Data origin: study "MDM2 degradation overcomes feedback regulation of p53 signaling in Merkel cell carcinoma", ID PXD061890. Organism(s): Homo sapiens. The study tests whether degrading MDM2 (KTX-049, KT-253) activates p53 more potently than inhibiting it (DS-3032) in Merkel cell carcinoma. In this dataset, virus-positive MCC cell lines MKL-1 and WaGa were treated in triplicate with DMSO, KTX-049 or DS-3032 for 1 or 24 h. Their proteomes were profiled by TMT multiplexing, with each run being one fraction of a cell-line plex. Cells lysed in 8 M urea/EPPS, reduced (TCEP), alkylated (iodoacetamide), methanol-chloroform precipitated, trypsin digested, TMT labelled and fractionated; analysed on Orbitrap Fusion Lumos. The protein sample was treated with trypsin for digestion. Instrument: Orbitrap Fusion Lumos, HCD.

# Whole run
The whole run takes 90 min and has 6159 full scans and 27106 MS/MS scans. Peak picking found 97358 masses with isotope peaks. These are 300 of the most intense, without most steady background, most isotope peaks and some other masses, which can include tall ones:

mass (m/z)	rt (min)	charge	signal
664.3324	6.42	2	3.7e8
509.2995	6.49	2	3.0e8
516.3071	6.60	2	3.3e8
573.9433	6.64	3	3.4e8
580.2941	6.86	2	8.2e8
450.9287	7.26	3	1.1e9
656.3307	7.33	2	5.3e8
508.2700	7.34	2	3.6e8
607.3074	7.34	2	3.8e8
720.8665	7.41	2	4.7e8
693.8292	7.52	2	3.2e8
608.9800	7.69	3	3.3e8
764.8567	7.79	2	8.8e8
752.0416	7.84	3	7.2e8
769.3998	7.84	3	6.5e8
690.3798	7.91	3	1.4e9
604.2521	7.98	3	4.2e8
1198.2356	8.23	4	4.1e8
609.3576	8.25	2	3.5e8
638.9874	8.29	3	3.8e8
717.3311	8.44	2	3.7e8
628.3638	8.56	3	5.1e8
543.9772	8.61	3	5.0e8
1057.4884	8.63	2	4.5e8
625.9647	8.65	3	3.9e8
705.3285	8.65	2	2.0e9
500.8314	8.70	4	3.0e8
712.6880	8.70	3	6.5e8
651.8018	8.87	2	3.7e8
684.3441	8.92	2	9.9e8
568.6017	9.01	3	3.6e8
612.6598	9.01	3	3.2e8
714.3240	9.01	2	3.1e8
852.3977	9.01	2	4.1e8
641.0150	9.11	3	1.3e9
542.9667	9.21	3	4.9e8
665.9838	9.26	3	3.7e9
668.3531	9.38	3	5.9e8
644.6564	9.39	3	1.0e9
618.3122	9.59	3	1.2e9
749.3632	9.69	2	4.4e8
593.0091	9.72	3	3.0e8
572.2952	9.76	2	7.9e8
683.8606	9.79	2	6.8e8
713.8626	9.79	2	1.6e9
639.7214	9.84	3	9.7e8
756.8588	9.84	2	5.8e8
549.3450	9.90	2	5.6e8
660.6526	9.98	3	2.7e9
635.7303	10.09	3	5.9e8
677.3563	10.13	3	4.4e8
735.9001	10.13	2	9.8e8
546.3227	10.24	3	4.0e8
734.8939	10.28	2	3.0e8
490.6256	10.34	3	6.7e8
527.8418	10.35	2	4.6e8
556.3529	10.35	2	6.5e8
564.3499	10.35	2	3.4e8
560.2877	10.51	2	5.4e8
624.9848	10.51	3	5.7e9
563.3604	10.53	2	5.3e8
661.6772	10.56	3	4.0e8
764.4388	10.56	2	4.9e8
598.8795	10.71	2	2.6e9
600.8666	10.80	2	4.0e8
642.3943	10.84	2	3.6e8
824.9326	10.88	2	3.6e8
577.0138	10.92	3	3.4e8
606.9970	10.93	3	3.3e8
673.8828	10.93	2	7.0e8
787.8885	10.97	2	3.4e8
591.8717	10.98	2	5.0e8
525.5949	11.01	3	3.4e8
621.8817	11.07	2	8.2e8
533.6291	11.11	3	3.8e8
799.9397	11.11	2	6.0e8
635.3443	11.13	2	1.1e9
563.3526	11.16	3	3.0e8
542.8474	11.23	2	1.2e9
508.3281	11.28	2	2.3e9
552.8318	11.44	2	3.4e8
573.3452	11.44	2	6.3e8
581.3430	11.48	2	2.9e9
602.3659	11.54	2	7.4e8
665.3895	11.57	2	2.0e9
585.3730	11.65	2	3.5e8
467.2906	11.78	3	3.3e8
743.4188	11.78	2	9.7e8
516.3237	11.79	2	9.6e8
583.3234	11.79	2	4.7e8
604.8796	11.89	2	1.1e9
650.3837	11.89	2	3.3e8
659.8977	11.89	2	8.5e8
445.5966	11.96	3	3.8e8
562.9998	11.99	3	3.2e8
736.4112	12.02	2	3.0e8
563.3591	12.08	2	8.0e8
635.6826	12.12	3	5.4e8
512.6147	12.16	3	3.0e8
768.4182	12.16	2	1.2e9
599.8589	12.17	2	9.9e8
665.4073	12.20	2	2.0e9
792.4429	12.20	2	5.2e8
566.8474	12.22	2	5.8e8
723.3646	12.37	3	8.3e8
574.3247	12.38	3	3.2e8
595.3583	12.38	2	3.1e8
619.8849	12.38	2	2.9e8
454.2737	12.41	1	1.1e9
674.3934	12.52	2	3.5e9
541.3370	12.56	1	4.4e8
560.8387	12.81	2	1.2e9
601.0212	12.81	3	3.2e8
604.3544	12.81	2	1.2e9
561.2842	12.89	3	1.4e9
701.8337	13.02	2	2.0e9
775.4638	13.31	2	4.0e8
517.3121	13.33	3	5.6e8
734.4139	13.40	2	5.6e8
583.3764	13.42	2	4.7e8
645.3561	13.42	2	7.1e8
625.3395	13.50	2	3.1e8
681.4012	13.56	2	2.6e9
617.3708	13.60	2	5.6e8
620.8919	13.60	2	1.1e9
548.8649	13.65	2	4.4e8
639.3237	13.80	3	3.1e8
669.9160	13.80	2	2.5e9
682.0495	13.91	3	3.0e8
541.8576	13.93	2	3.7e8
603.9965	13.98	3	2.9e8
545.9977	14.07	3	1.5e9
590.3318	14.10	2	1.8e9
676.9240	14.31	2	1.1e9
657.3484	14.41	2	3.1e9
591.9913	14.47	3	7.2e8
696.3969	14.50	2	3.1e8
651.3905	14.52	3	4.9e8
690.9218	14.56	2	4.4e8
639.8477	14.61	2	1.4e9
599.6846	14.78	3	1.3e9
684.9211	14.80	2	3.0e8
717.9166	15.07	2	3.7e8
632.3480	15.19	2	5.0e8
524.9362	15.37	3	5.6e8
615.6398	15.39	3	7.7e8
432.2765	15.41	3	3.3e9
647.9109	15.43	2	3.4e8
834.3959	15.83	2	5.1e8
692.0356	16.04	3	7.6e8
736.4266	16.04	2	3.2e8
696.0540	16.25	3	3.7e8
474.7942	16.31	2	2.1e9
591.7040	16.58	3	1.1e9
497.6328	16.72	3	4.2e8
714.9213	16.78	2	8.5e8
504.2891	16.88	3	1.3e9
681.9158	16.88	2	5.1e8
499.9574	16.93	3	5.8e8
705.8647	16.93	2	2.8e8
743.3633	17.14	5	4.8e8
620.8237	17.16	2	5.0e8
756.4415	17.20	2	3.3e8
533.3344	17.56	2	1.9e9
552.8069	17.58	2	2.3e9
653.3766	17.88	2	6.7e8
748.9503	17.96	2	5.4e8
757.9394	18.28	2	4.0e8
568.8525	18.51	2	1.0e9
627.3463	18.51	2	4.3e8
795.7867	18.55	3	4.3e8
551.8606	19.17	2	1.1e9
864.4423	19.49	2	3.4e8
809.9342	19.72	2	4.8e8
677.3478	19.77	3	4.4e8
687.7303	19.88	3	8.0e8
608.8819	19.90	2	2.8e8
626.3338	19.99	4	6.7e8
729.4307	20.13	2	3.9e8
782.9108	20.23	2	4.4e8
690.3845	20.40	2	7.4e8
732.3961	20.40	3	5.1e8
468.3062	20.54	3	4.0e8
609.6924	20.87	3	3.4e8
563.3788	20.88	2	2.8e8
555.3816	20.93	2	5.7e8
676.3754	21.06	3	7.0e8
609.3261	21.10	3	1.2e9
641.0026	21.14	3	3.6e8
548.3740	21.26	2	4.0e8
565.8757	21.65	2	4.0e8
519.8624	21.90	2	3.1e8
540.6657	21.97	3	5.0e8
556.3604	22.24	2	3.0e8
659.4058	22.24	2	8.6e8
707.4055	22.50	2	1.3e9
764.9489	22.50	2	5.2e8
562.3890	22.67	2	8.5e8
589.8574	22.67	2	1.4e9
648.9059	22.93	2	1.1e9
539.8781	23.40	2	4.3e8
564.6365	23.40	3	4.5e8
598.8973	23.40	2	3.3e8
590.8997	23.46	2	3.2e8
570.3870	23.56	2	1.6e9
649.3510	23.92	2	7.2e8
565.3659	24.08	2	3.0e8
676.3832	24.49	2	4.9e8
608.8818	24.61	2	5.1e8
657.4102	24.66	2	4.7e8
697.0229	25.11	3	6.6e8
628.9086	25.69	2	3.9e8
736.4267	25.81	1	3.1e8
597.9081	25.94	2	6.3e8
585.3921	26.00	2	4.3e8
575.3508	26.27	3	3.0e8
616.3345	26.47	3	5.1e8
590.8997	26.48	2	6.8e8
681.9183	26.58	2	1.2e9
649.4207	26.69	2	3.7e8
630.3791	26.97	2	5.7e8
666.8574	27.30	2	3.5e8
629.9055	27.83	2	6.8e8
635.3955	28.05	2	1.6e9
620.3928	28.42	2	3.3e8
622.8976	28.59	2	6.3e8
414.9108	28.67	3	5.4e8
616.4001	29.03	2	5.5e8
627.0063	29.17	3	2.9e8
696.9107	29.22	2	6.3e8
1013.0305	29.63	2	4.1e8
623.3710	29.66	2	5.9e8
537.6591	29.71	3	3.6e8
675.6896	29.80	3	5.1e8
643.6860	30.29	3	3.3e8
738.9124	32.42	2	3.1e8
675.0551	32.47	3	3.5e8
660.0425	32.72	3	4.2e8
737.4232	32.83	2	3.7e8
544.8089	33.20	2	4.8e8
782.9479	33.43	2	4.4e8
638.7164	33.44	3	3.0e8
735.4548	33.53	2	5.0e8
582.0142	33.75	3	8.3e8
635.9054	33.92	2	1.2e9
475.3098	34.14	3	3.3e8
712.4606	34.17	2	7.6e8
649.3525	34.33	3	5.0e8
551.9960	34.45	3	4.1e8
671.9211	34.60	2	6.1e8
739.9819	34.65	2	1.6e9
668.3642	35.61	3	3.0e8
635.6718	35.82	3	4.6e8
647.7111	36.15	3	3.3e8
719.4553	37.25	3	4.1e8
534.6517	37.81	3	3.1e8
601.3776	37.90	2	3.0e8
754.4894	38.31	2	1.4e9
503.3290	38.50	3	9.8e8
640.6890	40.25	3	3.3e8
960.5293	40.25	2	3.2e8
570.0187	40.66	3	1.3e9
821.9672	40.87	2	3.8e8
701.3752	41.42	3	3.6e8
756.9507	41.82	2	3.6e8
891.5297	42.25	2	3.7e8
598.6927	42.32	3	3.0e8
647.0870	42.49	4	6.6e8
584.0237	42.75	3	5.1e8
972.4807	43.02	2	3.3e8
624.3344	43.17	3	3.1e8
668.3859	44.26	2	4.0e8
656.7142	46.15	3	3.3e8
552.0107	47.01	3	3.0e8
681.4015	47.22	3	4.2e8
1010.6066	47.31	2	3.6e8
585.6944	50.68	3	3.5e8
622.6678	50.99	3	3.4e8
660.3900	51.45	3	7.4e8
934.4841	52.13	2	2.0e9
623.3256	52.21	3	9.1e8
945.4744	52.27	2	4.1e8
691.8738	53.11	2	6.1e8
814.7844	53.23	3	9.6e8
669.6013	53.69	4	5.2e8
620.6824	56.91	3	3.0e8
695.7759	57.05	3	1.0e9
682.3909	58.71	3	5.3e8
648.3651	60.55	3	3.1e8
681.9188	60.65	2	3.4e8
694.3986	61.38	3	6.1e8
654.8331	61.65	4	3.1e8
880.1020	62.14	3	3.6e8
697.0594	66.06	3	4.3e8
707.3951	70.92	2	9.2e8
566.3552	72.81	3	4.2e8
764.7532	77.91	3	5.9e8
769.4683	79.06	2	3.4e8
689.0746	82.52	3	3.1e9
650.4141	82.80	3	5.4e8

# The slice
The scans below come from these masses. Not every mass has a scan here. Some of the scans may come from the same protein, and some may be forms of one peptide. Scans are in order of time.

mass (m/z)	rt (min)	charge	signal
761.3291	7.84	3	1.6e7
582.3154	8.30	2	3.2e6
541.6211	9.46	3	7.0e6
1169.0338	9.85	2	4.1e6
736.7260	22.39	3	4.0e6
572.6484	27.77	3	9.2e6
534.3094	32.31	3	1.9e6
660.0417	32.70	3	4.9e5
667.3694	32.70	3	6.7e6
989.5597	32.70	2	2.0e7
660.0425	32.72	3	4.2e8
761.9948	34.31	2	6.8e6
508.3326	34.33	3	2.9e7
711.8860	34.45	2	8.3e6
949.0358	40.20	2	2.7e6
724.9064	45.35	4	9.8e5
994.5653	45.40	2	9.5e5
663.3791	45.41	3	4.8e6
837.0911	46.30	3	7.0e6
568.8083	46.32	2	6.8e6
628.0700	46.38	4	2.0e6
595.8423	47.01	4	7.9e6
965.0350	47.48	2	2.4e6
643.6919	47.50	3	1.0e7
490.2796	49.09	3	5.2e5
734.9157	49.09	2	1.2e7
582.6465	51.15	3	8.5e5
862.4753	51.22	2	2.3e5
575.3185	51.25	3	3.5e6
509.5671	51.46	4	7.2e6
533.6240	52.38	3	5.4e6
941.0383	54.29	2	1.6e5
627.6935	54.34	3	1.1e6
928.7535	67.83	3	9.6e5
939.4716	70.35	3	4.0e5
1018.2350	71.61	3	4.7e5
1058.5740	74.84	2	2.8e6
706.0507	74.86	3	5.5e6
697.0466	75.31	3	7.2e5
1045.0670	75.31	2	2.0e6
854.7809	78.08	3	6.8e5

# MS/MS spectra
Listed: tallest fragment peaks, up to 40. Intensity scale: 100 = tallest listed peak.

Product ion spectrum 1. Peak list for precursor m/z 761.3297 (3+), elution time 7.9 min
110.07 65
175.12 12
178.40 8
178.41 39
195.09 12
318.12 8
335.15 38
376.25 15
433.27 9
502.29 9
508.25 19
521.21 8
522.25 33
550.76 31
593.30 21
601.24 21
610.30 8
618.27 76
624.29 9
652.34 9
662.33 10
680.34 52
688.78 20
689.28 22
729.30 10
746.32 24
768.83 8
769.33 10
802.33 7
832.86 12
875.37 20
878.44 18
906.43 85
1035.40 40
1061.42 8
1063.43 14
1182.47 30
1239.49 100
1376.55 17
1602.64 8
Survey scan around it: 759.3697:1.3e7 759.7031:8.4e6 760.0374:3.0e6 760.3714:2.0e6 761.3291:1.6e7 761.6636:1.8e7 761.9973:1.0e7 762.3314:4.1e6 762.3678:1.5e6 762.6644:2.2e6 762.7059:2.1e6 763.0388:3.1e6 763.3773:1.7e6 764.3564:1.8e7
Peak identities: 175.12 -> y1, 335.15 -> y2, 521.21 -> y4, 618.27 -> y5, 746.32 -> y6, 875.37 -> y7, 1035.40 -> y8, 1182.47 -> y9, 1239.49 -> y10, 1376.55 -> y11, 688.78 -> y11++, 1602.64 -> y13, 376.25 -> b1, 433.27 -> b2, 593.30 -> b3, 680.34 -> b4, 906.43 -> b6, 522.25 -> b7++, 550.76 -> b8++, 624.29 -> b9++, 768.83 -> b11++, 832.86 -> b12++, 318.12 -> y2-NH3, 601.24 -> y5-NH3, 729.30 -> y6-NH3, 662.33 -> b4-H2O, 652.34 -> a4, 878.44 -> a6, 195.09 -> int HG, 110.07 -> imm H, 689.28 -> y11++ 13C, 769.33 -> b11++ 13C
Rank 1: (tmtpro)-AGC(cam)SPEHGFC(cam)EQPGEC(cam)R
How sure: 99%

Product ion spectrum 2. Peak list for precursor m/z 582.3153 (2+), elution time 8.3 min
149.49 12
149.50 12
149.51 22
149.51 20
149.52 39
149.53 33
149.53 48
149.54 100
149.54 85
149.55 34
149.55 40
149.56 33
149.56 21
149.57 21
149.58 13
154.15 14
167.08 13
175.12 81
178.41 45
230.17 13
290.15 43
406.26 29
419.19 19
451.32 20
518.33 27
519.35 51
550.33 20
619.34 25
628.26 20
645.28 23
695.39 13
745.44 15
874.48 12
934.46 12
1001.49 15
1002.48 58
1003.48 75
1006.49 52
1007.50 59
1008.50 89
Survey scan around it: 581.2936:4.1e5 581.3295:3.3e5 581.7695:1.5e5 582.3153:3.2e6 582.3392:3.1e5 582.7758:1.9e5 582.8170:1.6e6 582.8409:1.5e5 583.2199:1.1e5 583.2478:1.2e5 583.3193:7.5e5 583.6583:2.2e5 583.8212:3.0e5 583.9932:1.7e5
Peak identities: 175.12 -> y1, 290.15 -> y2, 419.19 -> y3, 406.26 -> b1, 745.44 -> b4, 874.48 -> b5
Rank 1: (tmtpro)-TELPEDR
How sure: 80%
Alternative assignments: (tmtpro)-TLEPEDR (5%)
The peaks leave doubt about the order of one residue pair.

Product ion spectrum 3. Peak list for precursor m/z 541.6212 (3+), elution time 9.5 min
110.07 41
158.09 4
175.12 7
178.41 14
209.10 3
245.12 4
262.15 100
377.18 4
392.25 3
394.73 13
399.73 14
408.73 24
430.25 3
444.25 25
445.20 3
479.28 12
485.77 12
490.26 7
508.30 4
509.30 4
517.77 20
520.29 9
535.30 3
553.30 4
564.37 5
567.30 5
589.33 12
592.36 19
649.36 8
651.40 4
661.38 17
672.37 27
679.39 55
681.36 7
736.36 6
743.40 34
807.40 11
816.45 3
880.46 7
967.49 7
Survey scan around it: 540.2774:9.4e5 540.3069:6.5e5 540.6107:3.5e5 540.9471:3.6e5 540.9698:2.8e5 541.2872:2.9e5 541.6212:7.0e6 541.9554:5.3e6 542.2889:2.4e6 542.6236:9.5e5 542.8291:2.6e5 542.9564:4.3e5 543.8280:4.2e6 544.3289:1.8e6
Peak identities: 175.12 -> y1, 262.15 -> y2, 377.18 -> y3, 490.26 -> y4, 589.33 -> y5, 736.36 -> y6, 807.40 -> y7, 392.25 -> b1, 479.28 -> b2, 592.36 -> b3, 679.39 -> b4, 816.45 -> b5, 408.73 -> b5++, 444.25 -> b6++, 517.77 -> b7++, 567.30 -> b8++, 681.36 -> b10++, 158.09 -> y1-NH3, 245.12 -> y2-NH3, 672.37 -> y6-CH4SO, 743.40 -> y7-CH4SO, 880.46 -> y8-CH4SO, 967.49 -> y9-CH4SO, 661.38 -> b4-H2O, 399.73 -> b5-H2O++, 564.37 -> a3, 651.40 -> a4, 520.29 -> precursor-CH4SO+++, 209.10 -> int HA, 110.07 -> imm H
Rank 1: (tmtpro)-SSLSHAM(ox)VIDSR
How sure: 99%

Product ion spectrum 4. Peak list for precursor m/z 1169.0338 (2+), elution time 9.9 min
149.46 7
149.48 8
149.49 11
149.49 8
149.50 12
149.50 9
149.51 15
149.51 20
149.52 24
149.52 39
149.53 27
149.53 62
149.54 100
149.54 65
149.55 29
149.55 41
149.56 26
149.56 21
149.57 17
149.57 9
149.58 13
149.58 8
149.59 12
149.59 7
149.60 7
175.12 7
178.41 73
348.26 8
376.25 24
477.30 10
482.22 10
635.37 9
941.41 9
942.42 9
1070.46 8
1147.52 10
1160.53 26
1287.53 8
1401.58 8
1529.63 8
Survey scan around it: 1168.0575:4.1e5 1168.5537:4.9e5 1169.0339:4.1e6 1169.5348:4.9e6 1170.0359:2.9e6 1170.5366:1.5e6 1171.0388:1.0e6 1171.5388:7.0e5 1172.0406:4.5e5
Peak identities: 175.12 -> y1, 482.22 -> y3, 941.41 -> y8, 1070.46 -> y9, 376.25 -> b1, 477.30 -> b2, 635.37 -> b4, 348.26 -> a1, 1160.53 -> precursor-NH3++, 942.42 -> y8 13C
Rank 1: (tmtpro)-ATGTSSGANSEESTAAEFC(cam)R
How sure: 90%

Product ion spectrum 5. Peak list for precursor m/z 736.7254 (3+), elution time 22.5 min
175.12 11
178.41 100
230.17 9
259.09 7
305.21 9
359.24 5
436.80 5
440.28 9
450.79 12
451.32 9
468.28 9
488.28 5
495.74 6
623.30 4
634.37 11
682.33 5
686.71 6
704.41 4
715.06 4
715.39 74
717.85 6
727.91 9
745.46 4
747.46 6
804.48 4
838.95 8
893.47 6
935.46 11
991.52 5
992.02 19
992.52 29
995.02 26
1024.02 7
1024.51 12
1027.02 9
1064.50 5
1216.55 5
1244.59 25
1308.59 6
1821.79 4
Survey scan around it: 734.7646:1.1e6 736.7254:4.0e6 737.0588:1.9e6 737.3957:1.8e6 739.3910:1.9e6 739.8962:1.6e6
Peak identities: 175.12 -> y1, 359.24 -> y3, 488.28 -> y4, 935.46 -> y8, 1064.50 -> y9, 1308.59 -> y11, 468.28 -> b1, 450.79 -> b2++, 1244.59 -> y11-CH4SO, 440.28 -> a1, 715.39 -> precursor-CH4SO+++, 305.21 -> whole tag
Rank 1: (tmtpro)-YK(tmtpro)PM(ox)EGNFEEIAR
How sure: 85%

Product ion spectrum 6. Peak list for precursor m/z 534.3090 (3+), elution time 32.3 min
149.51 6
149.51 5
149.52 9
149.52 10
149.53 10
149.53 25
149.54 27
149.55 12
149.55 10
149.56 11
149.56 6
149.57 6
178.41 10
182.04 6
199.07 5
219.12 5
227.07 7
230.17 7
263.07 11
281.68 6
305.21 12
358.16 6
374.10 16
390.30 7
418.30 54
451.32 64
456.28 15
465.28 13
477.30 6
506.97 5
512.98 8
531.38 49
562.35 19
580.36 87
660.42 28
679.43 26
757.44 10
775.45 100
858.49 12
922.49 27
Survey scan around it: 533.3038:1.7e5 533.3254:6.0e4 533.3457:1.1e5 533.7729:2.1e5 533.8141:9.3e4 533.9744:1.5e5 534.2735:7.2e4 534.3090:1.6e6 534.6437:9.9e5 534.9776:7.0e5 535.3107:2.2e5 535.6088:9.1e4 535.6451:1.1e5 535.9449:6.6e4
Peak identities: 451.32 -> y1, 580.36 -> y2, 679.43 -> y3, 418.30 -> b1, 531.38 -> b2, 660.42 -> b3, 775.45 -> b4, 922.49 -> b5, 562.35 -> y2-H2O, 281.68 -> y2-H2O++, 757.44 -> b4-H2O, 858.49 -> b5-CH4SO, 390.30 -> a1, 512.98 -> precursor-CH4SO+++, 263.07 -> int DM(ox), 358.16 -> int LED, 305.21 -> whole tag
Rank 1: (tmtpro)-LLEDM(ox)VEK(tmtpro)
How sure: 99%

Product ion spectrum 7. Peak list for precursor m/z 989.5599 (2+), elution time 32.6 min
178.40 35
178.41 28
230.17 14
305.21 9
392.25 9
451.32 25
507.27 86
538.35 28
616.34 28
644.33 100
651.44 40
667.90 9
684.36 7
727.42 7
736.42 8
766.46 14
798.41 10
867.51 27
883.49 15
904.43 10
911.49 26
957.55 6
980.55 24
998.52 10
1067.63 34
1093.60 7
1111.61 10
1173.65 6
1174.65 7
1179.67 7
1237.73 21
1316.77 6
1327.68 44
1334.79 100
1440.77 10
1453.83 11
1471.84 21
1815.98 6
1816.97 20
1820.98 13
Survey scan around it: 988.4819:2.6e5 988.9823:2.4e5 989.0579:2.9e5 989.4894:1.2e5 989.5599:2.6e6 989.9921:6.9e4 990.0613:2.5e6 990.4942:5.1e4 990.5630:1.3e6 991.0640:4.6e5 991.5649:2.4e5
Peak identities: 451.32 -> y1, 538.35 -> y2, 651.44 -> y3, 766.46 -> y4, 867.51 -> y5, 1067.63 -> y7, 1237.73 -> y9, 1334.79 -> y10, 667.90 -> y10++, 1471.84 -> y11, 736.42 -> y11++, 392.25 -> b1, 507.27 -> b2, 644.33 -> b3, 798.41 -> b5, 911.49 -> b6, 998.52 -> b7, 1111.61 -> b8, 1327.68 -> b10, 1440.77 -> b11, 1316.77 -> y10-H2O, 1453.83 -> y11-H2O, 727.42 -> y11-H2O++, 1093.60 -> b8-H2O, 616.34 -> a3, 883.49 -> a6, 980.55 -> precursor-H2O++, 305.21 -> whole tag
Rank 1: (tmtpro)-SDHPGISITDLSK(tmtpro)
How sure: 99%

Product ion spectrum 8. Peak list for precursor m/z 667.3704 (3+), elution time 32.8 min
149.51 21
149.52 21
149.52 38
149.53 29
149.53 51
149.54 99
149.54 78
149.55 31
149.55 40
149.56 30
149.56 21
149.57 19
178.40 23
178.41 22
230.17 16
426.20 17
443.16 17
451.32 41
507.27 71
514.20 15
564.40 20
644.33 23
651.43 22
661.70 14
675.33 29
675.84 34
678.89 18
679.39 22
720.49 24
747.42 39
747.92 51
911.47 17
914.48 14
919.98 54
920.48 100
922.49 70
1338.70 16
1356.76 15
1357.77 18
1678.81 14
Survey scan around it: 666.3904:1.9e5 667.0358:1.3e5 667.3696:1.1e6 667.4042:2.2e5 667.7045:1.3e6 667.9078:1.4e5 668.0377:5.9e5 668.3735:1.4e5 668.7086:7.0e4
Peak identities: 451.32 -> y1, 651.43 -> y3, 1356.76 -> y10, 678.89 -> y10++, 747.42 -> y11++, 507.27 -> b2, 644.33 -> b3, 675.33 -> b10++, 661.70 -> precursor-NH3+++, 675.84 -> b10++ 13C, 679.39 -> y10++ 13C, 747.92 -> y11++ 13C, 1357.77 -> y10 13C
Rank 1: (tmtpro)-SDHPGISITDLSK(tmtpro) + a sodium ion in place of a proton (+21.982 Da) (site open)
How sure: 40%

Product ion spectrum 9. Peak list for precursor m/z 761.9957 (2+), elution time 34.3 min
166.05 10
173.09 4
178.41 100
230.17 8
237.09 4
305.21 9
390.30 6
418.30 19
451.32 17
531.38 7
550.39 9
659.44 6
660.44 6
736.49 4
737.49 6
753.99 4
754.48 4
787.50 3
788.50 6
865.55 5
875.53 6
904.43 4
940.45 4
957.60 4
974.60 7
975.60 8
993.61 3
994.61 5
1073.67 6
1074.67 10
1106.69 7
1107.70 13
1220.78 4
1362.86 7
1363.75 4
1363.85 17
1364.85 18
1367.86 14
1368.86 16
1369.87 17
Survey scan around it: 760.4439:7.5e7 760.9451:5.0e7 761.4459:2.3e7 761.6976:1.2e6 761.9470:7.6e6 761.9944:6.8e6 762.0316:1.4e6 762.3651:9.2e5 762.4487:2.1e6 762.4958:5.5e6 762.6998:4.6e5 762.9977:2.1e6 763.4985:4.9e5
Peak identities: 451.32 -> y1, 550.39 -> y2, 736.49 -> y4, 418.30 -> b1, 531.38 -> b2, 659.44 -> b3, 787.50 -> b4, 974.60 -> y6-H2O, 390.30 -> a1, 305.21 -> whole tag, 975.60 -> y6-H2O 13C
Rank 1: (tmtpro)-ILQQSVVK(tmtpro)
How sure: 99%

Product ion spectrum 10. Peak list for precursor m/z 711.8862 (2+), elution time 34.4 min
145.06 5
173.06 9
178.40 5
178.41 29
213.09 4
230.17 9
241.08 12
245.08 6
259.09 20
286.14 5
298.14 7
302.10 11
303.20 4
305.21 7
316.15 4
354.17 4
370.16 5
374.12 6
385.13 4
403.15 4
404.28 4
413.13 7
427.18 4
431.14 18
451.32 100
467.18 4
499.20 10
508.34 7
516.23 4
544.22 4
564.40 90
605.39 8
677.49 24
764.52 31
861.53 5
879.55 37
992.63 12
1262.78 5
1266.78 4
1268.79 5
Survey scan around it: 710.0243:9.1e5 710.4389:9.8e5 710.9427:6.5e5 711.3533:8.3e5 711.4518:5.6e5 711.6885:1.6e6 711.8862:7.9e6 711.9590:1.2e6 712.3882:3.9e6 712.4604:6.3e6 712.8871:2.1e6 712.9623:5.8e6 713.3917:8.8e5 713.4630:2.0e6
Peak identities: 451.32 -> y1, 564.40 -> y2, 677.49 -> y3, 764.52 -> y4, 879.55 -> y5, 992.63 -> y6, 173.06 -> b2, 302.10 -> b3, 431.14 -> b4, 544.22 -> b5, 861.53 -> y5-H2O, 413.13 -> b4-H2O, 145.06 -> a2, 403.15 -> a4, 516.23 -> a5, 241.08 -> int EE-H2O, 245.08 -> int DE, 259.09 -> int EE, 298.14 -> int LDS-H2O, 316.15 -> int LDS, 374.12 -> int DEE, 305.21 -> whole tag
Rank 1: GDEELDSLIK(tmtpro)
How sure: 99%

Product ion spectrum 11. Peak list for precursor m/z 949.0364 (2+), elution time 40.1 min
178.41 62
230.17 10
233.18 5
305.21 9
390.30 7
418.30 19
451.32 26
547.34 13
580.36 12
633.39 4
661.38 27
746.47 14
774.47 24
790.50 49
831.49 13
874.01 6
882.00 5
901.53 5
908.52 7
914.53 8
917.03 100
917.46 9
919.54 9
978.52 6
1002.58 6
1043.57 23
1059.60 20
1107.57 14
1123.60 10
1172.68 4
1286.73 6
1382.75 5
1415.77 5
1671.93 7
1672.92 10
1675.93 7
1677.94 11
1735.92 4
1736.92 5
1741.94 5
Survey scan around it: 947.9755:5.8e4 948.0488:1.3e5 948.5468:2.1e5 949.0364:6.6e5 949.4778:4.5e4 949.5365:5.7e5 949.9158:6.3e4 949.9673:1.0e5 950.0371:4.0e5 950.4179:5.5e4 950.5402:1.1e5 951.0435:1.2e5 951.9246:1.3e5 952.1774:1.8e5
Peak identities: 451.32 -> y1, 580.36 -> y2, 790.50 -> y4, 919.54 -> y5, 1123.60 -> y7, 418.30 -> b1, 547.34 -> b2, 661.38 -> b3, 774.47 -> b4, 831.49 -> b5, 978.52 -> b6, 1107.57 -> b7, 901.53 -> y5-H2O, 1002.58 -> y6-CH4SO, 1059.60 -> y7-CH4SO, 1172.68 -> y8-CH4SO, 1286.73 -> y9-CH4SO, 1415.77 -> y10-CH4SO, 914.53 -> b6-CH4SO, 1043.57 -> b7-CH4SO, 1382.75 -> b10-CH4SO, 390.30 -> a1, 633.39 -> a3, 746.47 -> a4, 917.03 -> precursor-CH4SO++, 305.21 -> whole tag
Rank 1: (tmtpro)-LENIGM(ox)EPLEK(tmtpro)
How sure: 99%

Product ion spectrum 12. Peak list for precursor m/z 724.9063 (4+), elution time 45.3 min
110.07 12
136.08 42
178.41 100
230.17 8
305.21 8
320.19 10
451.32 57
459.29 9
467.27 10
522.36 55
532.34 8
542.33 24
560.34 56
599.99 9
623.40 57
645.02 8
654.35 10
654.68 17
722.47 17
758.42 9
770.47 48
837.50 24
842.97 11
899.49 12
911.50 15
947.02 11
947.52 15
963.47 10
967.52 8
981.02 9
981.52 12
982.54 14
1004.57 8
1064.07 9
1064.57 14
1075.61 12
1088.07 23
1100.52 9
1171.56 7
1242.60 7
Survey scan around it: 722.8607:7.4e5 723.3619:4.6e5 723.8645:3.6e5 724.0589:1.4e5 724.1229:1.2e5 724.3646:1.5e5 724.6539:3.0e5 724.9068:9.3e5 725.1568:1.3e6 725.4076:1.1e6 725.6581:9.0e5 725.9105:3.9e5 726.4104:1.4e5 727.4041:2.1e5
Peak identities: 451.32 -> y1, 522.36 -> y2, 623.40 -> y3, 722.47 -> y4, 837.50 -> y5, 842.97 -> y12++, 911.50 -> y13++, 947.02 -> y14++, 982.54 -> y15++, 1064.07 -> y16++, 459.29 -> b2, 560.34 -> b3, 770.47 -> b5, 1004.57 -> b7, 1075.61 -> b8, 758.42 -> b11++, 899.49 -> b14++, 599.99 -> b14+++, 981.02 -> b15++, 654.35 -> b15+++, 1088.07 -> b17++, 542.33 -> b3-H2O, 532.34 -> a3, 110.07 -> imm H, 136.08 -> imm Y, 305.21 -> whole tag, 654.68 -> b15+++ 13C, 947.52 -> y14++ 13C, 981.52 -> b15++ 13C, 1064.57 -> y16++ 13C
Rank 1: (tmtpro)-PGTPLYAAHFRPGQYVDVTAK(tmtpro)
How sure: 99%

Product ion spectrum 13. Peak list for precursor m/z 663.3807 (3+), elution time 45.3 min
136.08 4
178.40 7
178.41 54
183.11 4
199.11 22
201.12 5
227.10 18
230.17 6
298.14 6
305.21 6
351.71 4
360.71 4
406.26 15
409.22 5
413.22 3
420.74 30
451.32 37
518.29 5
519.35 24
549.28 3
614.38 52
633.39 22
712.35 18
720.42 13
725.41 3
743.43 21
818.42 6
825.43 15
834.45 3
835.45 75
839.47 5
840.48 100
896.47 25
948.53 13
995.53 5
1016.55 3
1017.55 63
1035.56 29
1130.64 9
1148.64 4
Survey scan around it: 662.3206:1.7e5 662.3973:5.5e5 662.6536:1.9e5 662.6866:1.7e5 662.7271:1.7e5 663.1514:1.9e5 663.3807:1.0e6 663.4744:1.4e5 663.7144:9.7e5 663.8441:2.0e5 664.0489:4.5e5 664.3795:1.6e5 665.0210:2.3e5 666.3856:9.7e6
Peak identities: 451.32 -> y1, 614.38 -> y2, 743.43 -> y3, 840.48 -> y4, 420.74 -> y4++, 406.26 -> b1, 519.35 -> b2, 633.39 -> b3, 720.42 -> b4, 835.45 -> b5, 948.53 -> b6, 1035.56 -> b7, 1148.64 -> b8, 725.41 -> y3-H2O, 818.42 -> b5-NH3, 1017.55 -> b7-H2O, 1130.64 -> b8-H2O, 183.11 -> int IS-H2O, 199.11 -> int PE-CO, 201.12 -> int IS, 227.10 -> int PE, 136.08 -> imm Y, 305.21 -> whole tag
Rank 1: (tmtpro)-TINSDISIPEYK(tmtpro)
How sure: 99%

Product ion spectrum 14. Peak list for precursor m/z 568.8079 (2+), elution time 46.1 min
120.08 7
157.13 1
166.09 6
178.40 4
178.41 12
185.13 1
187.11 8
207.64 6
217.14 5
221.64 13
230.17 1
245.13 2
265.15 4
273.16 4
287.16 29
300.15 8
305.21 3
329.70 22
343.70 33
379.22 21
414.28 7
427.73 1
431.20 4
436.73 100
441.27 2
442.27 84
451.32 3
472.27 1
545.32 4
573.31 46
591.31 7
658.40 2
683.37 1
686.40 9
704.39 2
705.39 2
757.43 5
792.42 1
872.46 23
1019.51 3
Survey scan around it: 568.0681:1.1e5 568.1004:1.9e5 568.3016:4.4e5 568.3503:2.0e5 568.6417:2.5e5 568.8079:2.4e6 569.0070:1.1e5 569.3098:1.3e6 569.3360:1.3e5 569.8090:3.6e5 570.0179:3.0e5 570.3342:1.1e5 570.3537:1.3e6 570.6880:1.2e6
Peak identities: 166.09 -> y1, 265.15 -> y2, 442.27 -> b1, 573.31 -> b2, 686.40 -> b3, 757.43 -> b4, 379.22 -> b4++, 872.46 -> b5, 436.73 -> b5++, 427.73 -> b5-H2O++, 414.28 -> a1, 545.32 -> a2, 658.40 -> a3, 157.13 -> int LA-CO, 185.13 -> int LA, 217.14 -> int ML-CO, 245.13 -> int ML, 300.15 -> int LAD, 431.20 -> int MLAD, 120.08 -> imm F, 305.21 -> whole tag
Rank 1: (tmtpro)-HMLADVF
How sure: 99%

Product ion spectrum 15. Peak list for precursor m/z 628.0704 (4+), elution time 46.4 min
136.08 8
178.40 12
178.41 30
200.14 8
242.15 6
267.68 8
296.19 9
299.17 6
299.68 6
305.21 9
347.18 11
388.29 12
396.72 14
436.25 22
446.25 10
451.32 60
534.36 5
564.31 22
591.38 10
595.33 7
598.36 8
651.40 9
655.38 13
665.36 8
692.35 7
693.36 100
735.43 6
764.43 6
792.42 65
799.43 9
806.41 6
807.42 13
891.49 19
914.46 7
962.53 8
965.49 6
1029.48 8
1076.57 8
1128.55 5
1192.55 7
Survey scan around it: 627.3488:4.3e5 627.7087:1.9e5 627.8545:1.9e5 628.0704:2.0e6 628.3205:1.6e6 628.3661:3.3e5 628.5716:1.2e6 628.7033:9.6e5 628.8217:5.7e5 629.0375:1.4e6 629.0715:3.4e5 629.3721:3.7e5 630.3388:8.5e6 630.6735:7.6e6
Peak identities: 451.32 -> y1, 598.36 -> y2, 299.68 -> y2++, 655.38 -> y3, 799.43 -> y5, 914.46 -> y6, 1029.48 -> y7, 1192.55 -> y8, 436.25 -> b1, 564.31 -> b2, 693.36 -> b3, 792.42 -> b4, 891.49 -> b5, 962.53 -> b6, 1076.57 -> b7, 534.36 -> y2-CH4SO, 267.68 -> y2-CH4SO++, 591.38 -> y3-CH4SO, 735.43 -> y5-CH4SO, 965.49 -> y7-CH4SO, 1128.55 -> y8-CH4SO, 665.36 -> a3, 764.43 -> a4, 242.15 -> int LQ, 299.17 -> int ANL, 136.08 -> imm Y, 305.21 -> whole tag
Rank 1: (tmtpro)-MQEVVANLQYDDGSGM(ox)K(tmtpro)
How sure: 99%

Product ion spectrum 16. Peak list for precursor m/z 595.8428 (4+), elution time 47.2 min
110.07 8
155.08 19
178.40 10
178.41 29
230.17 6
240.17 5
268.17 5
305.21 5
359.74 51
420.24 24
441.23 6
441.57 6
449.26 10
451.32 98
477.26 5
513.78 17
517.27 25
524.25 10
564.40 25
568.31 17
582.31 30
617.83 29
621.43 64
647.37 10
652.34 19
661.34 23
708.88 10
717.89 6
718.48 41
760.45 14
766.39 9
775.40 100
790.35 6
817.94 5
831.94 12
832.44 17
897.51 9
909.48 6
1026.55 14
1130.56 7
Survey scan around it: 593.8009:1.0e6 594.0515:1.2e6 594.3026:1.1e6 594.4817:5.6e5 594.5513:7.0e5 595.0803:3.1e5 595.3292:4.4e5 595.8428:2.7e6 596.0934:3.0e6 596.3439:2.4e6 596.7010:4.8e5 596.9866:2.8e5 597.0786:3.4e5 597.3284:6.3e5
Peak identities: 451.32 -> y1, 564.40 -> y2, 621.43 -> y3, 718.48 -> y4, 359.74 -> y4++, 420.24 -> b1, 477.26 -> b2, 647.37 -> b4, 760.45 -> b5, 897.51 -> b6, 449.26 -> b6++, 1026.55 -> b7, 513.78 -> b7++, 582.31 -> b8++, 617.83 -> b9++, 661.34 -> b10++, 441.23 -> b10+++, 717.89 -> b11++, 775.40 -> b12++, 517.27 -> b12+++, 831.94 -> b13++, 652.34 -> b10-H2O++, 708.88 -> b11-H2O++, 766.39 -> b12-H2O++, 155.08 -> int PG, 268.17 -> int LPG, 110.07 -> imm H, 305.21 -> whole tag, 441.57 -> b10+++ 13C, 832.44 -> b13++ 13C
Rank 1: (tmtpro)-N(deam)GIGIHEHASIDLPGIK(tmtpro)
How sure: 99%

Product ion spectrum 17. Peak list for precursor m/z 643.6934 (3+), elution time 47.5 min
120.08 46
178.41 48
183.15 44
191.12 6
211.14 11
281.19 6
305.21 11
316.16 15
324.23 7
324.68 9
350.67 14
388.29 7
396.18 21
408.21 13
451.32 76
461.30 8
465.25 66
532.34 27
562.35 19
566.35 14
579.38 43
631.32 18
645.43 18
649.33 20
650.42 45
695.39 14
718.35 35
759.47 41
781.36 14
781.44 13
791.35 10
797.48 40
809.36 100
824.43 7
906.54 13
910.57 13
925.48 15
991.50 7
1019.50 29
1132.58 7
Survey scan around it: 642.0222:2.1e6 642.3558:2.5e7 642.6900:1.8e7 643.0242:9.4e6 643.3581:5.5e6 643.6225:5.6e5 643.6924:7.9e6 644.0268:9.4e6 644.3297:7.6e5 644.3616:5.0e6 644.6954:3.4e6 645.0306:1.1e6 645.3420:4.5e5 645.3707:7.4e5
Peak identities: 451.32 -> y1, 579.38 -> y2, 650.42 -> y3, 797.48 -> y4, 910.57 -> y5, 465.25 -> b1, 649.33 -> b3, 809.36 -> b4, 1019.50 -> b6, 1132.58 -> b7, 562.35 -> y2-NH3, 631.32 -> b3-H2O, 791.35 -> b4-H2O, 781.36 -> a4, 991.50 -> a6, 183.15 -> int PL-CO, 211.14 -> int PL, 324.23 -> int PLL, 120.08 -> imm F, 305.21 -> whole tag
Rank 1: (tmtpro)-C(cam)PSC(cam)PLLFAQK(tmtpro)
How sure: 99%
Likely interfering peptide: (tmtpro)-GVAINFVTEEDK(tmtpro) (3+, m/z 644.03): 461.30 -> b2, 532.34 -> b3, 566.35 -> y2, 645.43 -> b4, 695.39 -> y3, 759.47 -> b5, 824.43 -> y4, 906.54 -> b6, 925.48 -> y5

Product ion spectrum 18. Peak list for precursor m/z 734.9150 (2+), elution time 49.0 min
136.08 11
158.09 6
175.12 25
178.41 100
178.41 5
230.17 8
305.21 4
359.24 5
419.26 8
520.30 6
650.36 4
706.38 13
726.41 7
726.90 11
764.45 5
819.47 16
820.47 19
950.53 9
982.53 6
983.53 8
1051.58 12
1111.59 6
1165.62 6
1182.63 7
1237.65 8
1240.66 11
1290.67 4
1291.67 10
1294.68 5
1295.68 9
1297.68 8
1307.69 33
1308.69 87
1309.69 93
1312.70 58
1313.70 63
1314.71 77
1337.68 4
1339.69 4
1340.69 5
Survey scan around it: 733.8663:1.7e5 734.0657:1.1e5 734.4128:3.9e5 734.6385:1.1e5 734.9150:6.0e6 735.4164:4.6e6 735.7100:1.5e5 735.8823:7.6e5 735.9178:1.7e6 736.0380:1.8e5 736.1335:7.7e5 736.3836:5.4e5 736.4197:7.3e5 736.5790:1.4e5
Peak identities: 175.12 -> y1, 359.24 -> y3, 650.36 -> y5, 419.26 -> b1, 520.30 -> b2, 706.38 -> b3, 819.47 -> b4, 982.53 -> b5, 158.09 -> y1-NH3, 136.08 -> imm Y, 305.21 -> whole tag
Rank 1: (tmtpro)-NTWLYQALR
How sure: 90%

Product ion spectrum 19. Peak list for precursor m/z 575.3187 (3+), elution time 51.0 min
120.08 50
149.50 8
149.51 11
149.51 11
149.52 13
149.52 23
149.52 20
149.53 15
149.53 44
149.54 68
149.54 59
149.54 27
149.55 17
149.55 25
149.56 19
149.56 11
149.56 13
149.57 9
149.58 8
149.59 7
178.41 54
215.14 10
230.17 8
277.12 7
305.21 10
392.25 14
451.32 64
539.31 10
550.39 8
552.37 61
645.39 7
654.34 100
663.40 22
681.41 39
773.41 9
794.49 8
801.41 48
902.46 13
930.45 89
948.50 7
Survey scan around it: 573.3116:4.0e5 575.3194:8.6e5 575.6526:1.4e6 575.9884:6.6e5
Peak identities: 451.32 -> y1, 552.37 -> y2, 681.41 -> y3, 794.49 -> y4, 392.25 -> b1, 539.31 -> b2, 654.34 -> b3, 801.41 -> b4, 930.45 -> b5, 663.40 -> y3-H2O, 773.41 -> a4, 902.46 -> a5, 277.12 -> int FE, 120.08 -> imm F, 305.21 -> whole tag
Rank 1: (tmtpro)-SFDFEIETK(tmtpro)
How sure: 99%

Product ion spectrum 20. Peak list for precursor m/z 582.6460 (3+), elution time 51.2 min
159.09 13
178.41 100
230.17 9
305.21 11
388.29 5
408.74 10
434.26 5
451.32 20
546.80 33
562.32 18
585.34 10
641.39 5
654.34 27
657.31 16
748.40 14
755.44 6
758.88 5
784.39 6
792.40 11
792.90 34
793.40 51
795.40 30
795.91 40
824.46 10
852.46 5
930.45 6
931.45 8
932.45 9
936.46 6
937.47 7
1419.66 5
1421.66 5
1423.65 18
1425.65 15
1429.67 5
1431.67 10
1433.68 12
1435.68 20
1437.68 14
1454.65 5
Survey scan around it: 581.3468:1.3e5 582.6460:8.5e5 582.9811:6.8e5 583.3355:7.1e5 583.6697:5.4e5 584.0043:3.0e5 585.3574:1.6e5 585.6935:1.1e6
Peak identities: none
Rank 1: no peptide assigned

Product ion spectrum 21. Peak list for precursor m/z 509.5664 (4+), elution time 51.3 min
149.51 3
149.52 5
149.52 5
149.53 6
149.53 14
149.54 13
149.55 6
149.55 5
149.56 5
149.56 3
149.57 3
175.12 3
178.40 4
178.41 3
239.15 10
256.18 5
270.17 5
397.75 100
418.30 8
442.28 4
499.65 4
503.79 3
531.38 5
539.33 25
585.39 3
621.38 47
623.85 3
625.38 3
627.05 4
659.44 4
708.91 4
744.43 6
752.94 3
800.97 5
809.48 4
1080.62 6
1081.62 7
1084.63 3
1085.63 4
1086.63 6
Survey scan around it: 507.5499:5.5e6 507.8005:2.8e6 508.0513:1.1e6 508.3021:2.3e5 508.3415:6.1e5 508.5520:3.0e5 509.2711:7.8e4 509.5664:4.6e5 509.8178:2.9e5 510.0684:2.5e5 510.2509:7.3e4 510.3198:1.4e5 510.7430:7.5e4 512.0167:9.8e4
Peak identities: 175.12 -> y1, 442.28 -> y4, 539.33 -> y5, 270.17 -> y5++, 397.75 -> y7++, 503.79 -> y9++, 752.94 -> y14++, 809.48 -> y15++, 418.30 -> b1, 531.38 -> b2, 659.44 -> b4, 621.38 -> b9++, 499.65 -> b11+++, 623.85 -> y11-NH3++, 708.91 -> y13-NH3++, 744.43 -> y14-NH3++, 800.97 -> y15-NH3++, 256.18 -> int VR
Rank 1: (tmtpro)-LLAGLTRPDVRPPLGR
How sure: 99%

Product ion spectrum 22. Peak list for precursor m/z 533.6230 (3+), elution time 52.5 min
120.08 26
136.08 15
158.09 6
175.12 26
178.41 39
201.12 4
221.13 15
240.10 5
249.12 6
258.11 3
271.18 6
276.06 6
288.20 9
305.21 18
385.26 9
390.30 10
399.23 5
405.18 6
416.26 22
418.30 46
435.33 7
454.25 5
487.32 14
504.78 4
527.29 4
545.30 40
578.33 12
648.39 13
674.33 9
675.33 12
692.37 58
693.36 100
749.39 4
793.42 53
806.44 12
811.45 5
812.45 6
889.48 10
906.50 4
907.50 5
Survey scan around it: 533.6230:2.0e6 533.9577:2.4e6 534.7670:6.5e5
Peak identities: 175.12 -> y1, 288.20 -> y2, 416.26 -> y3, 545.30 -> y4, 692.37 -> y5, 793.42 -> y6, 906.50 -> y7, 418.30 -> b1, 578.33 -> b2, 693.36 -> b3, 806.44 -> b4, 158.09 -> y1-NH3, 271.18 -> y2-NH3, 399.23 -> y3-NH3, 527.29 -> y4-H2O, 889.48 -> b5-H2O, 390.30 -> a1, 221.13 -> int TF-CO, 240.10 -> int EQ-H2O, 249.12 -> int TF, 258.11 -> int EQ, 276.06 -> int C(cam)D, 405.18 -> int FEQ, 120.08 -> imm F, 305.21 -> whole tag
Rank 1: (tmtpro)-LC(cam)DLTFEQIR
How sure: 99%

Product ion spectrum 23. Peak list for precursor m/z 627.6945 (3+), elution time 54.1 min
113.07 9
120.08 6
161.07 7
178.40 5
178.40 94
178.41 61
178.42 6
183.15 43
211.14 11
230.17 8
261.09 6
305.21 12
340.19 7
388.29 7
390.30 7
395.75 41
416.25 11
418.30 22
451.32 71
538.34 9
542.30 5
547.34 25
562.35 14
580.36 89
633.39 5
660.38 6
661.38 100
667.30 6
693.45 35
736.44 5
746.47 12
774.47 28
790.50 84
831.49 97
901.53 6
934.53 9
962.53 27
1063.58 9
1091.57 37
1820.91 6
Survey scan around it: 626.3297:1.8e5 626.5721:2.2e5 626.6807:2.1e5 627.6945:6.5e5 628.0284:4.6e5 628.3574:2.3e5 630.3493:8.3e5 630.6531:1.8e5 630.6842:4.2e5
Against scan 11, this peptide measures about 16.00 Da lighter. The peaks in common include that scan's b1, b2, b3, b4, b5, y1, y2 and y4. Moved by the same mass: that scan's b6 to 962.53, b7 to 1091.57.
Peak identities: 451.32 -> y1, 580.36 -> y2, 693.45 -> y3, 790.50 -> y4, 395.75 -> y4++, 418.30 -> b1, 547.34 -> b2, 661.38 -> b3, 774.47 -> b4, 831.49 -> b5, 962.53 -> b6, 1091.57 -> b7, 562.35 -> y2-H2O, 901.53 -> y5-H2O, 390.30 -> a1, 633.39 -> a3, 746.47 -> a4, 934.53 -> a6, 1063.58 -> a7, 183.15 -> int PL-CO, 211.14 -> int PL, 261.09 -> int ME, 340.19 -> int EPL, 305.21 -> whole tag
Rank 1: (tmtpro)-LENIGMEPLEK(tmtpro)
How sure: 99%

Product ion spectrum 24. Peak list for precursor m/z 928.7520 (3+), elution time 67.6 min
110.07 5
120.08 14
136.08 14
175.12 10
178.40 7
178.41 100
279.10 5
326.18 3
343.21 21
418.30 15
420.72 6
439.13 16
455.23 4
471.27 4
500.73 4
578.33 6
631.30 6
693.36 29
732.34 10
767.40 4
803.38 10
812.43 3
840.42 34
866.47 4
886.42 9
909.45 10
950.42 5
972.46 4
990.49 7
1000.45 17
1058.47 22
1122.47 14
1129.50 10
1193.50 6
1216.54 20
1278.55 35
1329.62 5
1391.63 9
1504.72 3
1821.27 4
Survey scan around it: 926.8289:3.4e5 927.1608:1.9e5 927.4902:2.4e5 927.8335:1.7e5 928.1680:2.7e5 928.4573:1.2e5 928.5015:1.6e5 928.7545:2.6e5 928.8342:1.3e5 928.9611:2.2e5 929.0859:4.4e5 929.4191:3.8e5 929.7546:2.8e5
Peak identities: 175.12 -> y1, 343.21 -> y3, 471.27 -> y4, 631.30 -> y5, 732.34 -> y6, 803.38 -> y7, 950.42 -> y8, 1122.47 -> y10, 1193.50 -> y11, 418.30 -> b1, 578.33 -> b2, 693.36 -> b3, 840.42 -> b4, 1000.45 -> b5, 1278.55 -> b7, 1391.63 -> b8, 1504.72 -> b9, 326.18 -> y3-NH3, 886.42 -> y8-CH4SO, 1058.47 -> y10-CH4SO, 1129.50 -> y11-CH4SO, 1216.54 -> y12-CH4SO, 1329.62 -> y13-CH4SO, 812.43 -> a4, 972.46 -> a5, 279.10 -> int YD, 439.13 -> int C(cam)YD, 120.08 -> imm F, 136.08 -> imm Y
Rank 1: (tmtpro)-IC(cam)DFC(cam)YDLLSAGDM(ox)ATC(cam)QPAR
How sure: 99%

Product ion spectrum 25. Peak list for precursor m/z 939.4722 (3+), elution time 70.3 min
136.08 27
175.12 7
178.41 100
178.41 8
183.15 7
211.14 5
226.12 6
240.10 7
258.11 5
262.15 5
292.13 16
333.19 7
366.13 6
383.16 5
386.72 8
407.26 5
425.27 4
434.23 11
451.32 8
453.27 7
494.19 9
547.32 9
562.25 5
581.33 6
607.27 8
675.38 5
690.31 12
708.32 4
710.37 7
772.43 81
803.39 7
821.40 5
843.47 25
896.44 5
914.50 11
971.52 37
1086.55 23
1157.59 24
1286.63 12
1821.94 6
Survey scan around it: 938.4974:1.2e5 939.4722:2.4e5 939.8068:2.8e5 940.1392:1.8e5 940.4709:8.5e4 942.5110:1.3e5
Peak identities: 175.12 -> y1, 262.15 -> y2, 333.19 -> y3, 434.23 -> y4, 547.32 -> y5, 675.38 -> y6, 772.43 -> y7, 386.72 -> y7++, 843.47 -> y8, 914.50 -> y9, 971.52 -> y10, 1086.55 -> y11, 1157.59 -> y12, 1286.63 -> y13, 366.13 -> b3, 494.19 -> b4, 607.27 -> b5, 708.32 -> b6, 821.40 -> b7, 690.31 -> b6-H2O, 803.39 -> b7-H2O, 183.15 -> int PL-CO, 211.14 -> int PL, 226.12 -> int PQ, 240.10 -> int EQ-H2O, 258.11 -> int EQ, 292.13 -> int YQ, 453.27 -> int IEPL, 581.33 -> int PLLEQ, 710.37 -> int PLLEQE, 136.08 -> imm Y
Rank 1: SDYQLTIEPLLEQEADGAAPQLTASR
How sure: 99%

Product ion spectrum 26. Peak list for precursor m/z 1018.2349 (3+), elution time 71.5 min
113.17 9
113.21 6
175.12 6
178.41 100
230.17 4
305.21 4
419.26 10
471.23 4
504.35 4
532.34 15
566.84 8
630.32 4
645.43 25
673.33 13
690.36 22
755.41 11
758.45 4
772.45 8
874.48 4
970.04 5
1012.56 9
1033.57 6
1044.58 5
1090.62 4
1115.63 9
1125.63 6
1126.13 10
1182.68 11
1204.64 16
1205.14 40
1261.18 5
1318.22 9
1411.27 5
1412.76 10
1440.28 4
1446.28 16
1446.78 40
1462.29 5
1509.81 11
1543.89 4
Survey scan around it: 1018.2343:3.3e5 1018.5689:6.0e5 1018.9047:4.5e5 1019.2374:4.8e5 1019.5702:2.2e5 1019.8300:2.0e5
Peak identities: 175.12 -> y1, 690.36 -> y6, 874.48 -> y8, 1044.58 -> y10, 1115.63 -> y11, 1412.76 -> y14, 1509.81 -> y15, 755.41 -> y15++, 1204.64 -> y23++, 1261.18 -> y24++, 419.26 -> b1, 532.34 -> b2, 645.43 -> b3, 566.84 -> b7++, 1543.89 -> b11, 772.45 -> b11++, 1033.57 -> b17++, 1125.63 -> b19++, 673.33 -> y6-NH3, 504.35 -> a2, 1012.56 -> precursor-NH3+++, 305.21 -> whole tag, 1126.13 -> b19++ 13C, 1205.14 -> y23++ 13C
Rank 1: (tmtpro)-NLLPAYRPNLSPPAEAGLALPPTGYR
How sure: 99%

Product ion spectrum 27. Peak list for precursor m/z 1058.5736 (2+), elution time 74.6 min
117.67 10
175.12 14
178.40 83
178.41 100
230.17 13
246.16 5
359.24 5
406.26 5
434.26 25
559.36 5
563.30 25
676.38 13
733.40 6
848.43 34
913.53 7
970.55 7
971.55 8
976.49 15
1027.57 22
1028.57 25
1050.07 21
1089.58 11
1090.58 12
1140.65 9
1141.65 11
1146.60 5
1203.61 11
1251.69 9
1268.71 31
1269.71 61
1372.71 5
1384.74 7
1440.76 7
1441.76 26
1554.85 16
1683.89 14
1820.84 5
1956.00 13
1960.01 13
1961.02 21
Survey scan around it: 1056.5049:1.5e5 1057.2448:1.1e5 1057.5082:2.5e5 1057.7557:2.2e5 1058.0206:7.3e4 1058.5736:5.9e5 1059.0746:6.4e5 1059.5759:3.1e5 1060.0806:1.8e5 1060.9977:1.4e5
Peak identities: 175.12 -> y1, 246.16 -> y2, 359.24 -> y3, 559.36 -> y5, 913.53 -> y8, 970.55 -> y9, 1027.57 -> y10, 1140.65 -> y11, 1268.71 -> y12, 1440.76 -> y14, 434.26 -> b1, 563.30 -> b2, 676.38 -> b3, 733.40 -> b4, 848.43 -> b5, 976.49 -> b6, 1089.58 -> b7, 1146.60 -> b8, 1203.61 -> b9, 1251.69 -> y12-NH3, 406.26 -> a1, 971.55 -> y9 13C, 1028.57 -> y10 13C, 1090.58 -> b7 13C, 1141.65 -> y11 13C
Rank 1: (tmtpro)-EELGDQIGGPAWSLLAR
How sure: 99%

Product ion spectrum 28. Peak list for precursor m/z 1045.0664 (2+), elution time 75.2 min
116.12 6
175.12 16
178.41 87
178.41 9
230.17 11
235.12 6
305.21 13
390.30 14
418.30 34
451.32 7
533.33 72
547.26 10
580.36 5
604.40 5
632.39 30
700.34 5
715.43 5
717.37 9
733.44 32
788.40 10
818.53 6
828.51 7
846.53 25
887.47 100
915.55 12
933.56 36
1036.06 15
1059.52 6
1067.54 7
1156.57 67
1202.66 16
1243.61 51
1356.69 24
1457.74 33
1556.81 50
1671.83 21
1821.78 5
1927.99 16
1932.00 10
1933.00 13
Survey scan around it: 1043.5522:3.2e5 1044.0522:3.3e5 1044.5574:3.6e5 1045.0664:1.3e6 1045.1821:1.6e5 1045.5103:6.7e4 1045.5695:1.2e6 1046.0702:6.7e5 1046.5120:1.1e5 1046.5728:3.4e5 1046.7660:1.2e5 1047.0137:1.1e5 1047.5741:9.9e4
Peak identities: 175.12 -> y1, 547.26 -> y4, 717.37 -> y6, 788.40 -> y7, 887.47 -> y8, 1059.52 -> y10, 1156.57 -> y11, 1243.61 -> y12, 1356.69 -> y13, 1457.74 -> y14, 1556.81 -> y15, 1671.83 -> y16, 418.30 -> b1, 533.33 -> b2, 632.39 -> b3, 733.44 -> b4, 846.53 -> b5, 933.56 -> b6, 1202.66 -> b9, 700.34 -> y6-NH3, 715.43 -> b4-H2O, 828.51 -> b5-H2O, 915.55 -> b6-H2O, 390.30 -> a1, 604.40 -> a3, 818.53 -> a5, 1036.06 -> precursor-H2O++, 305.21 -> whole tag
Rank 1: (tmtpro)-LDVTLSPGDVAGIGWER
How sure: 99%

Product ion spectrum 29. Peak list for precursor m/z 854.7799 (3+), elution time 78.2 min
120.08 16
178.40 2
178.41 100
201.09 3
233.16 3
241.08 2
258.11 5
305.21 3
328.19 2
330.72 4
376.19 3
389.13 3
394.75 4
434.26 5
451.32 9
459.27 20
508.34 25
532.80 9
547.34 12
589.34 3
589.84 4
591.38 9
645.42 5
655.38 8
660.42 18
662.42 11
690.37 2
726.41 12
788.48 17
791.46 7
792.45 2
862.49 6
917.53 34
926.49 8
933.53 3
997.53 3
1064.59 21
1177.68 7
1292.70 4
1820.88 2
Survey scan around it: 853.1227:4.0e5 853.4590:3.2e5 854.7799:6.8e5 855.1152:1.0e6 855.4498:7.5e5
Peak identities: 451.32 -> y1, 508.34 -> y2, 655.38 -> y3, 328.19 -> y3++, 726.41 -> y4, 926.49 -> y6, 997.53 -> y7, 434.26 -> b1, 547.34 -> b2, 660.42 -> b3, 788.48 -> b4, 917.53 -> b5, 1064.59 -> b6, 1177.68 -> b7, 1292.70 -> b8, 591.38 -> y3-CH4SO, 662.42 -> y4-CH4SO, 791.46 -> y5-CH4SO, 862.49 -> y6-CH4SO, 933.53 -> y7-CH4SO, 201.09 -> int AE, 258.11 -> int QE, 376.19 -> int FID, 389.13 -> int DSDA, 120.08 -> imm F, 305.21 -> whole tag
Rank 1: (tmtpro)-ELLQEFIDSDAAAEAM(ox)GK(tmtpro)
How sure: 99%

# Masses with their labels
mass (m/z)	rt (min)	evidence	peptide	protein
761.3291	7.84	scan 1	(tmtpro)-AGC(cam)SPEHGFC(cam)EQPGEC(cam)R	DLL3
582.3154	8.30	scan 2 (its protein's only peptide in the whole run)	(tmtpro)-TELPEDR (uncertain)	VSX1 (or a close relative), if the peptide is right (rests on one peptide)
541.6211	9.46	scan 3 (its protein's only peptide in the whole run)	(tmtpro)-SSLSHAM(ox)VIDSR	SAMM50 (rests on one peptide)
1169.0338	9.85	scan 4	(tmtpro)-ATGTSSGANSEESTAAEFC(cam)R	STIM1
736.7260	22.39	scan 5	(tmtpro)-YK(tmtpro)PM(ox)EGNFEEIAR	DDB1
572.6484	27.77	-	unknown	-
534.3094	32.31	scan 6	(tmtpro)-LLEDM(ox)VEK(tmtpro)	SCGB2A1
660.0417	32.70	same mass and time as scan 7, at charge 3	(tmtpro)-SDHPGISITDLSK(tmtpro)	SSRP1
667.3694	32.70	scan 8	(tmtpro)-SDHPGISITDLSK(tmtpro), carrying a sodium ion in place of a proton (+21.982 Da) at an undetermined site (only a guess)	SSRP1, if the peptide is right
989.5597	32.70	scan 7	(tmtpro)-SDHPGISITDLSK(tmtpro)	SSRP1
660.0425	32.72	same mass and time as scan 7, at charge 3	(tmtpro)-SDHPGISITDLSK(tmtpro)	SSRP1
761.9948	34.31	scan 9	(tmtpro)-ILQQSVVK(tmtpro)	PDCL3
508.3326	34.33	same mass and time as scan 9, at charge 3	(tmtpro)-ILQQSVVK(tmtpro)	PDCL3
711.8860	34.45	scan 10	GDEELDSLIK(tmtpro)	H2AZ1 (or a close relative)
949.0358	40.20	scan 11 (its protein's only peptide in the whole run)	(tmtpro)-LENIGM(ox)EPLEK(tmtpro)	TRAPPC9 (rests on one peptide)
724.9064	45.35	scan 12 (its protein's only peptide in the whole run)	(tmtpro)-PGTPLYAAHFRPGQYVDVTAK(tmtpro)	MRPL3 (rests on one peptide)
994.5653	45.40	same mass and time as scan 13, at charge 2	(tmtpro)-TINSDISIPEYK(tmtpro)	SCGB2A1
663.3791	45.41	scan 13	(tmtpro)-TINSDISIPEYK(tmtpro)	SCGB2A1
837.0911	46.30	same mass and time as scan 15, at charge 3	(tmtpro)-MQEVVANLQYDDGSGM(ox)K(tmtpro)	DDB1
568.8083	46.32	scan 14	(tmtpro)-HMLADVF	TSNAX
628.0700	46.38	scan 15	(tmtpro)-MQEVVANLQYDDGSGM(ox)K(tmtpro)	DDB1
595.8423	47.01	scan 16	(tmtpro)-N(deam)GIGIHEHASIDLPGIK(tmtpro)	DDB1
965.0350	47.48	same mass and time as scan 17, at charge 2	(tmtpro)-C(cam)PSC(cam)PLLFAQK(tmtpro)	ZNF687
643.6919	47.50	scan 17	(tmtpro)-C(cam)PSC(cam)PLLFAQK(tmtpro)	ZNF687
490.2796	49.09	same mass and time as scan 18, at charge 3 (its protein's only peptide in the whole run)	(tmtpro)-NTWLYQALR	CTBP2 (rests on one peptide)
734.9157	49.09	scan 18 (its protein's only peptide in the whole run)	(tmtpro)-NTWLYQALR	CTBP2 (rests on one peptide)
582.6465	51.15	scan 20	unknown	-
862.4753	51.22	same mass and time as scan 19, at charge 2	(tmtpro)-SFDFEIETK(tmtpro)	SSRP1
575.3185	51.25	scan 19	(tmtpro)-SFDFEIETK(tmtpro)	SSRP1
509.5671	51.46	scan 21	(tmtpro)-LLAGLTRPDVRPPLGR	SEPHS2
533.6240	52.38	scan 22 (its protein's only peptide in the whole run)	(tmtpro)-LC(cam)DLTFEQIR	GDE1 (rests on one peptide)
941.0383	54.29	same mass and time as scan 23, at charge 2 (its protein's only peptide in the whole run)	(tmtpro)-LENIGMEPLEK(tmtpro)	TRAPPC9 (rests on one peptide)
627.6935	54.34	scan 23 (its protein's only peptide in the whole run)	(tmtpro)-LENIGMEPLEK(tmtpro)	TRAPPC9 (rests on one peptide)
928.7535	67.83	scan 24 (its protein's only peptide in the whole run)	(tmtpro)-IC(cam)DFC(cam)YDLLSAGDM(ox)ATC(cam)QPAR	PLEKHF2 (rests on one peptide)
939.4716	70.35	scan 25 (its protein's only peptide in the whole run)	SDYQLTIEPLLEQEADGAAPQLTASR	CDT1 (rests on one peptide)
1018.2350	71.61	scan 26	(tmtpro)-NLLPAYRPNLSPPAEAGLALPPTGYR	ZNF687
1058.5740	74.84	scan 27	(tmtpro)-EELGDQIGGPAWSLLAR	DLL3
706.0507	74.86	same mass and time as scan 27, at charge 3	(tmtpro)-EELGDQIGGPAWSLLAR	DLL3
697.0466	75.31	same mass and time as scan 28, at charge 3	(tmtpro)-LDVTLSPGDVAGIGWER	HECTD4
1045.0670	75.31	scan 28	(tmtpro)-LDVTLSPGDVAGIGWER	HECTD4
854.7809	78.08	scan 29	(tmtpro)-ELLQEFIDSDAAAEAM(ox)GK(tmtpro)	SCGB2A1

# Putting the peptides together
- Scans 1 and 27: 2 peptides of Delta-like protein 3 (DLL3, Q9NYJ7). These scans cover residues 129-145 and 222-238 of its 618 residues.
- Scans 5, 15 and 16: 3 peptides of DNA damage-binding protein 1 (DDB1, Q16531). These scans cover residues 392-408, 935-947 and 1105-1121 of its 1140 residues.
- Scans 6, 13 and 29: 3 peptides of Mammaglobin-B (SCGB2A1, O75556). These scans cover residues 24-61 of its 95 residues.
- Scans 7 and 19: 2 peptides of FACT complex subunit SSRP1 (SSRP1, Q08945). These scans cover residues 388-396 and 567-579 of its 709 residues. Scan 8 may belong here too.
- Scans 17 and 26: 2 peptides of Zinc finger protein 687 (ZNF687, Q8N1G0). These scans cover residues 509-534 and 860-870 of its 1237 residues.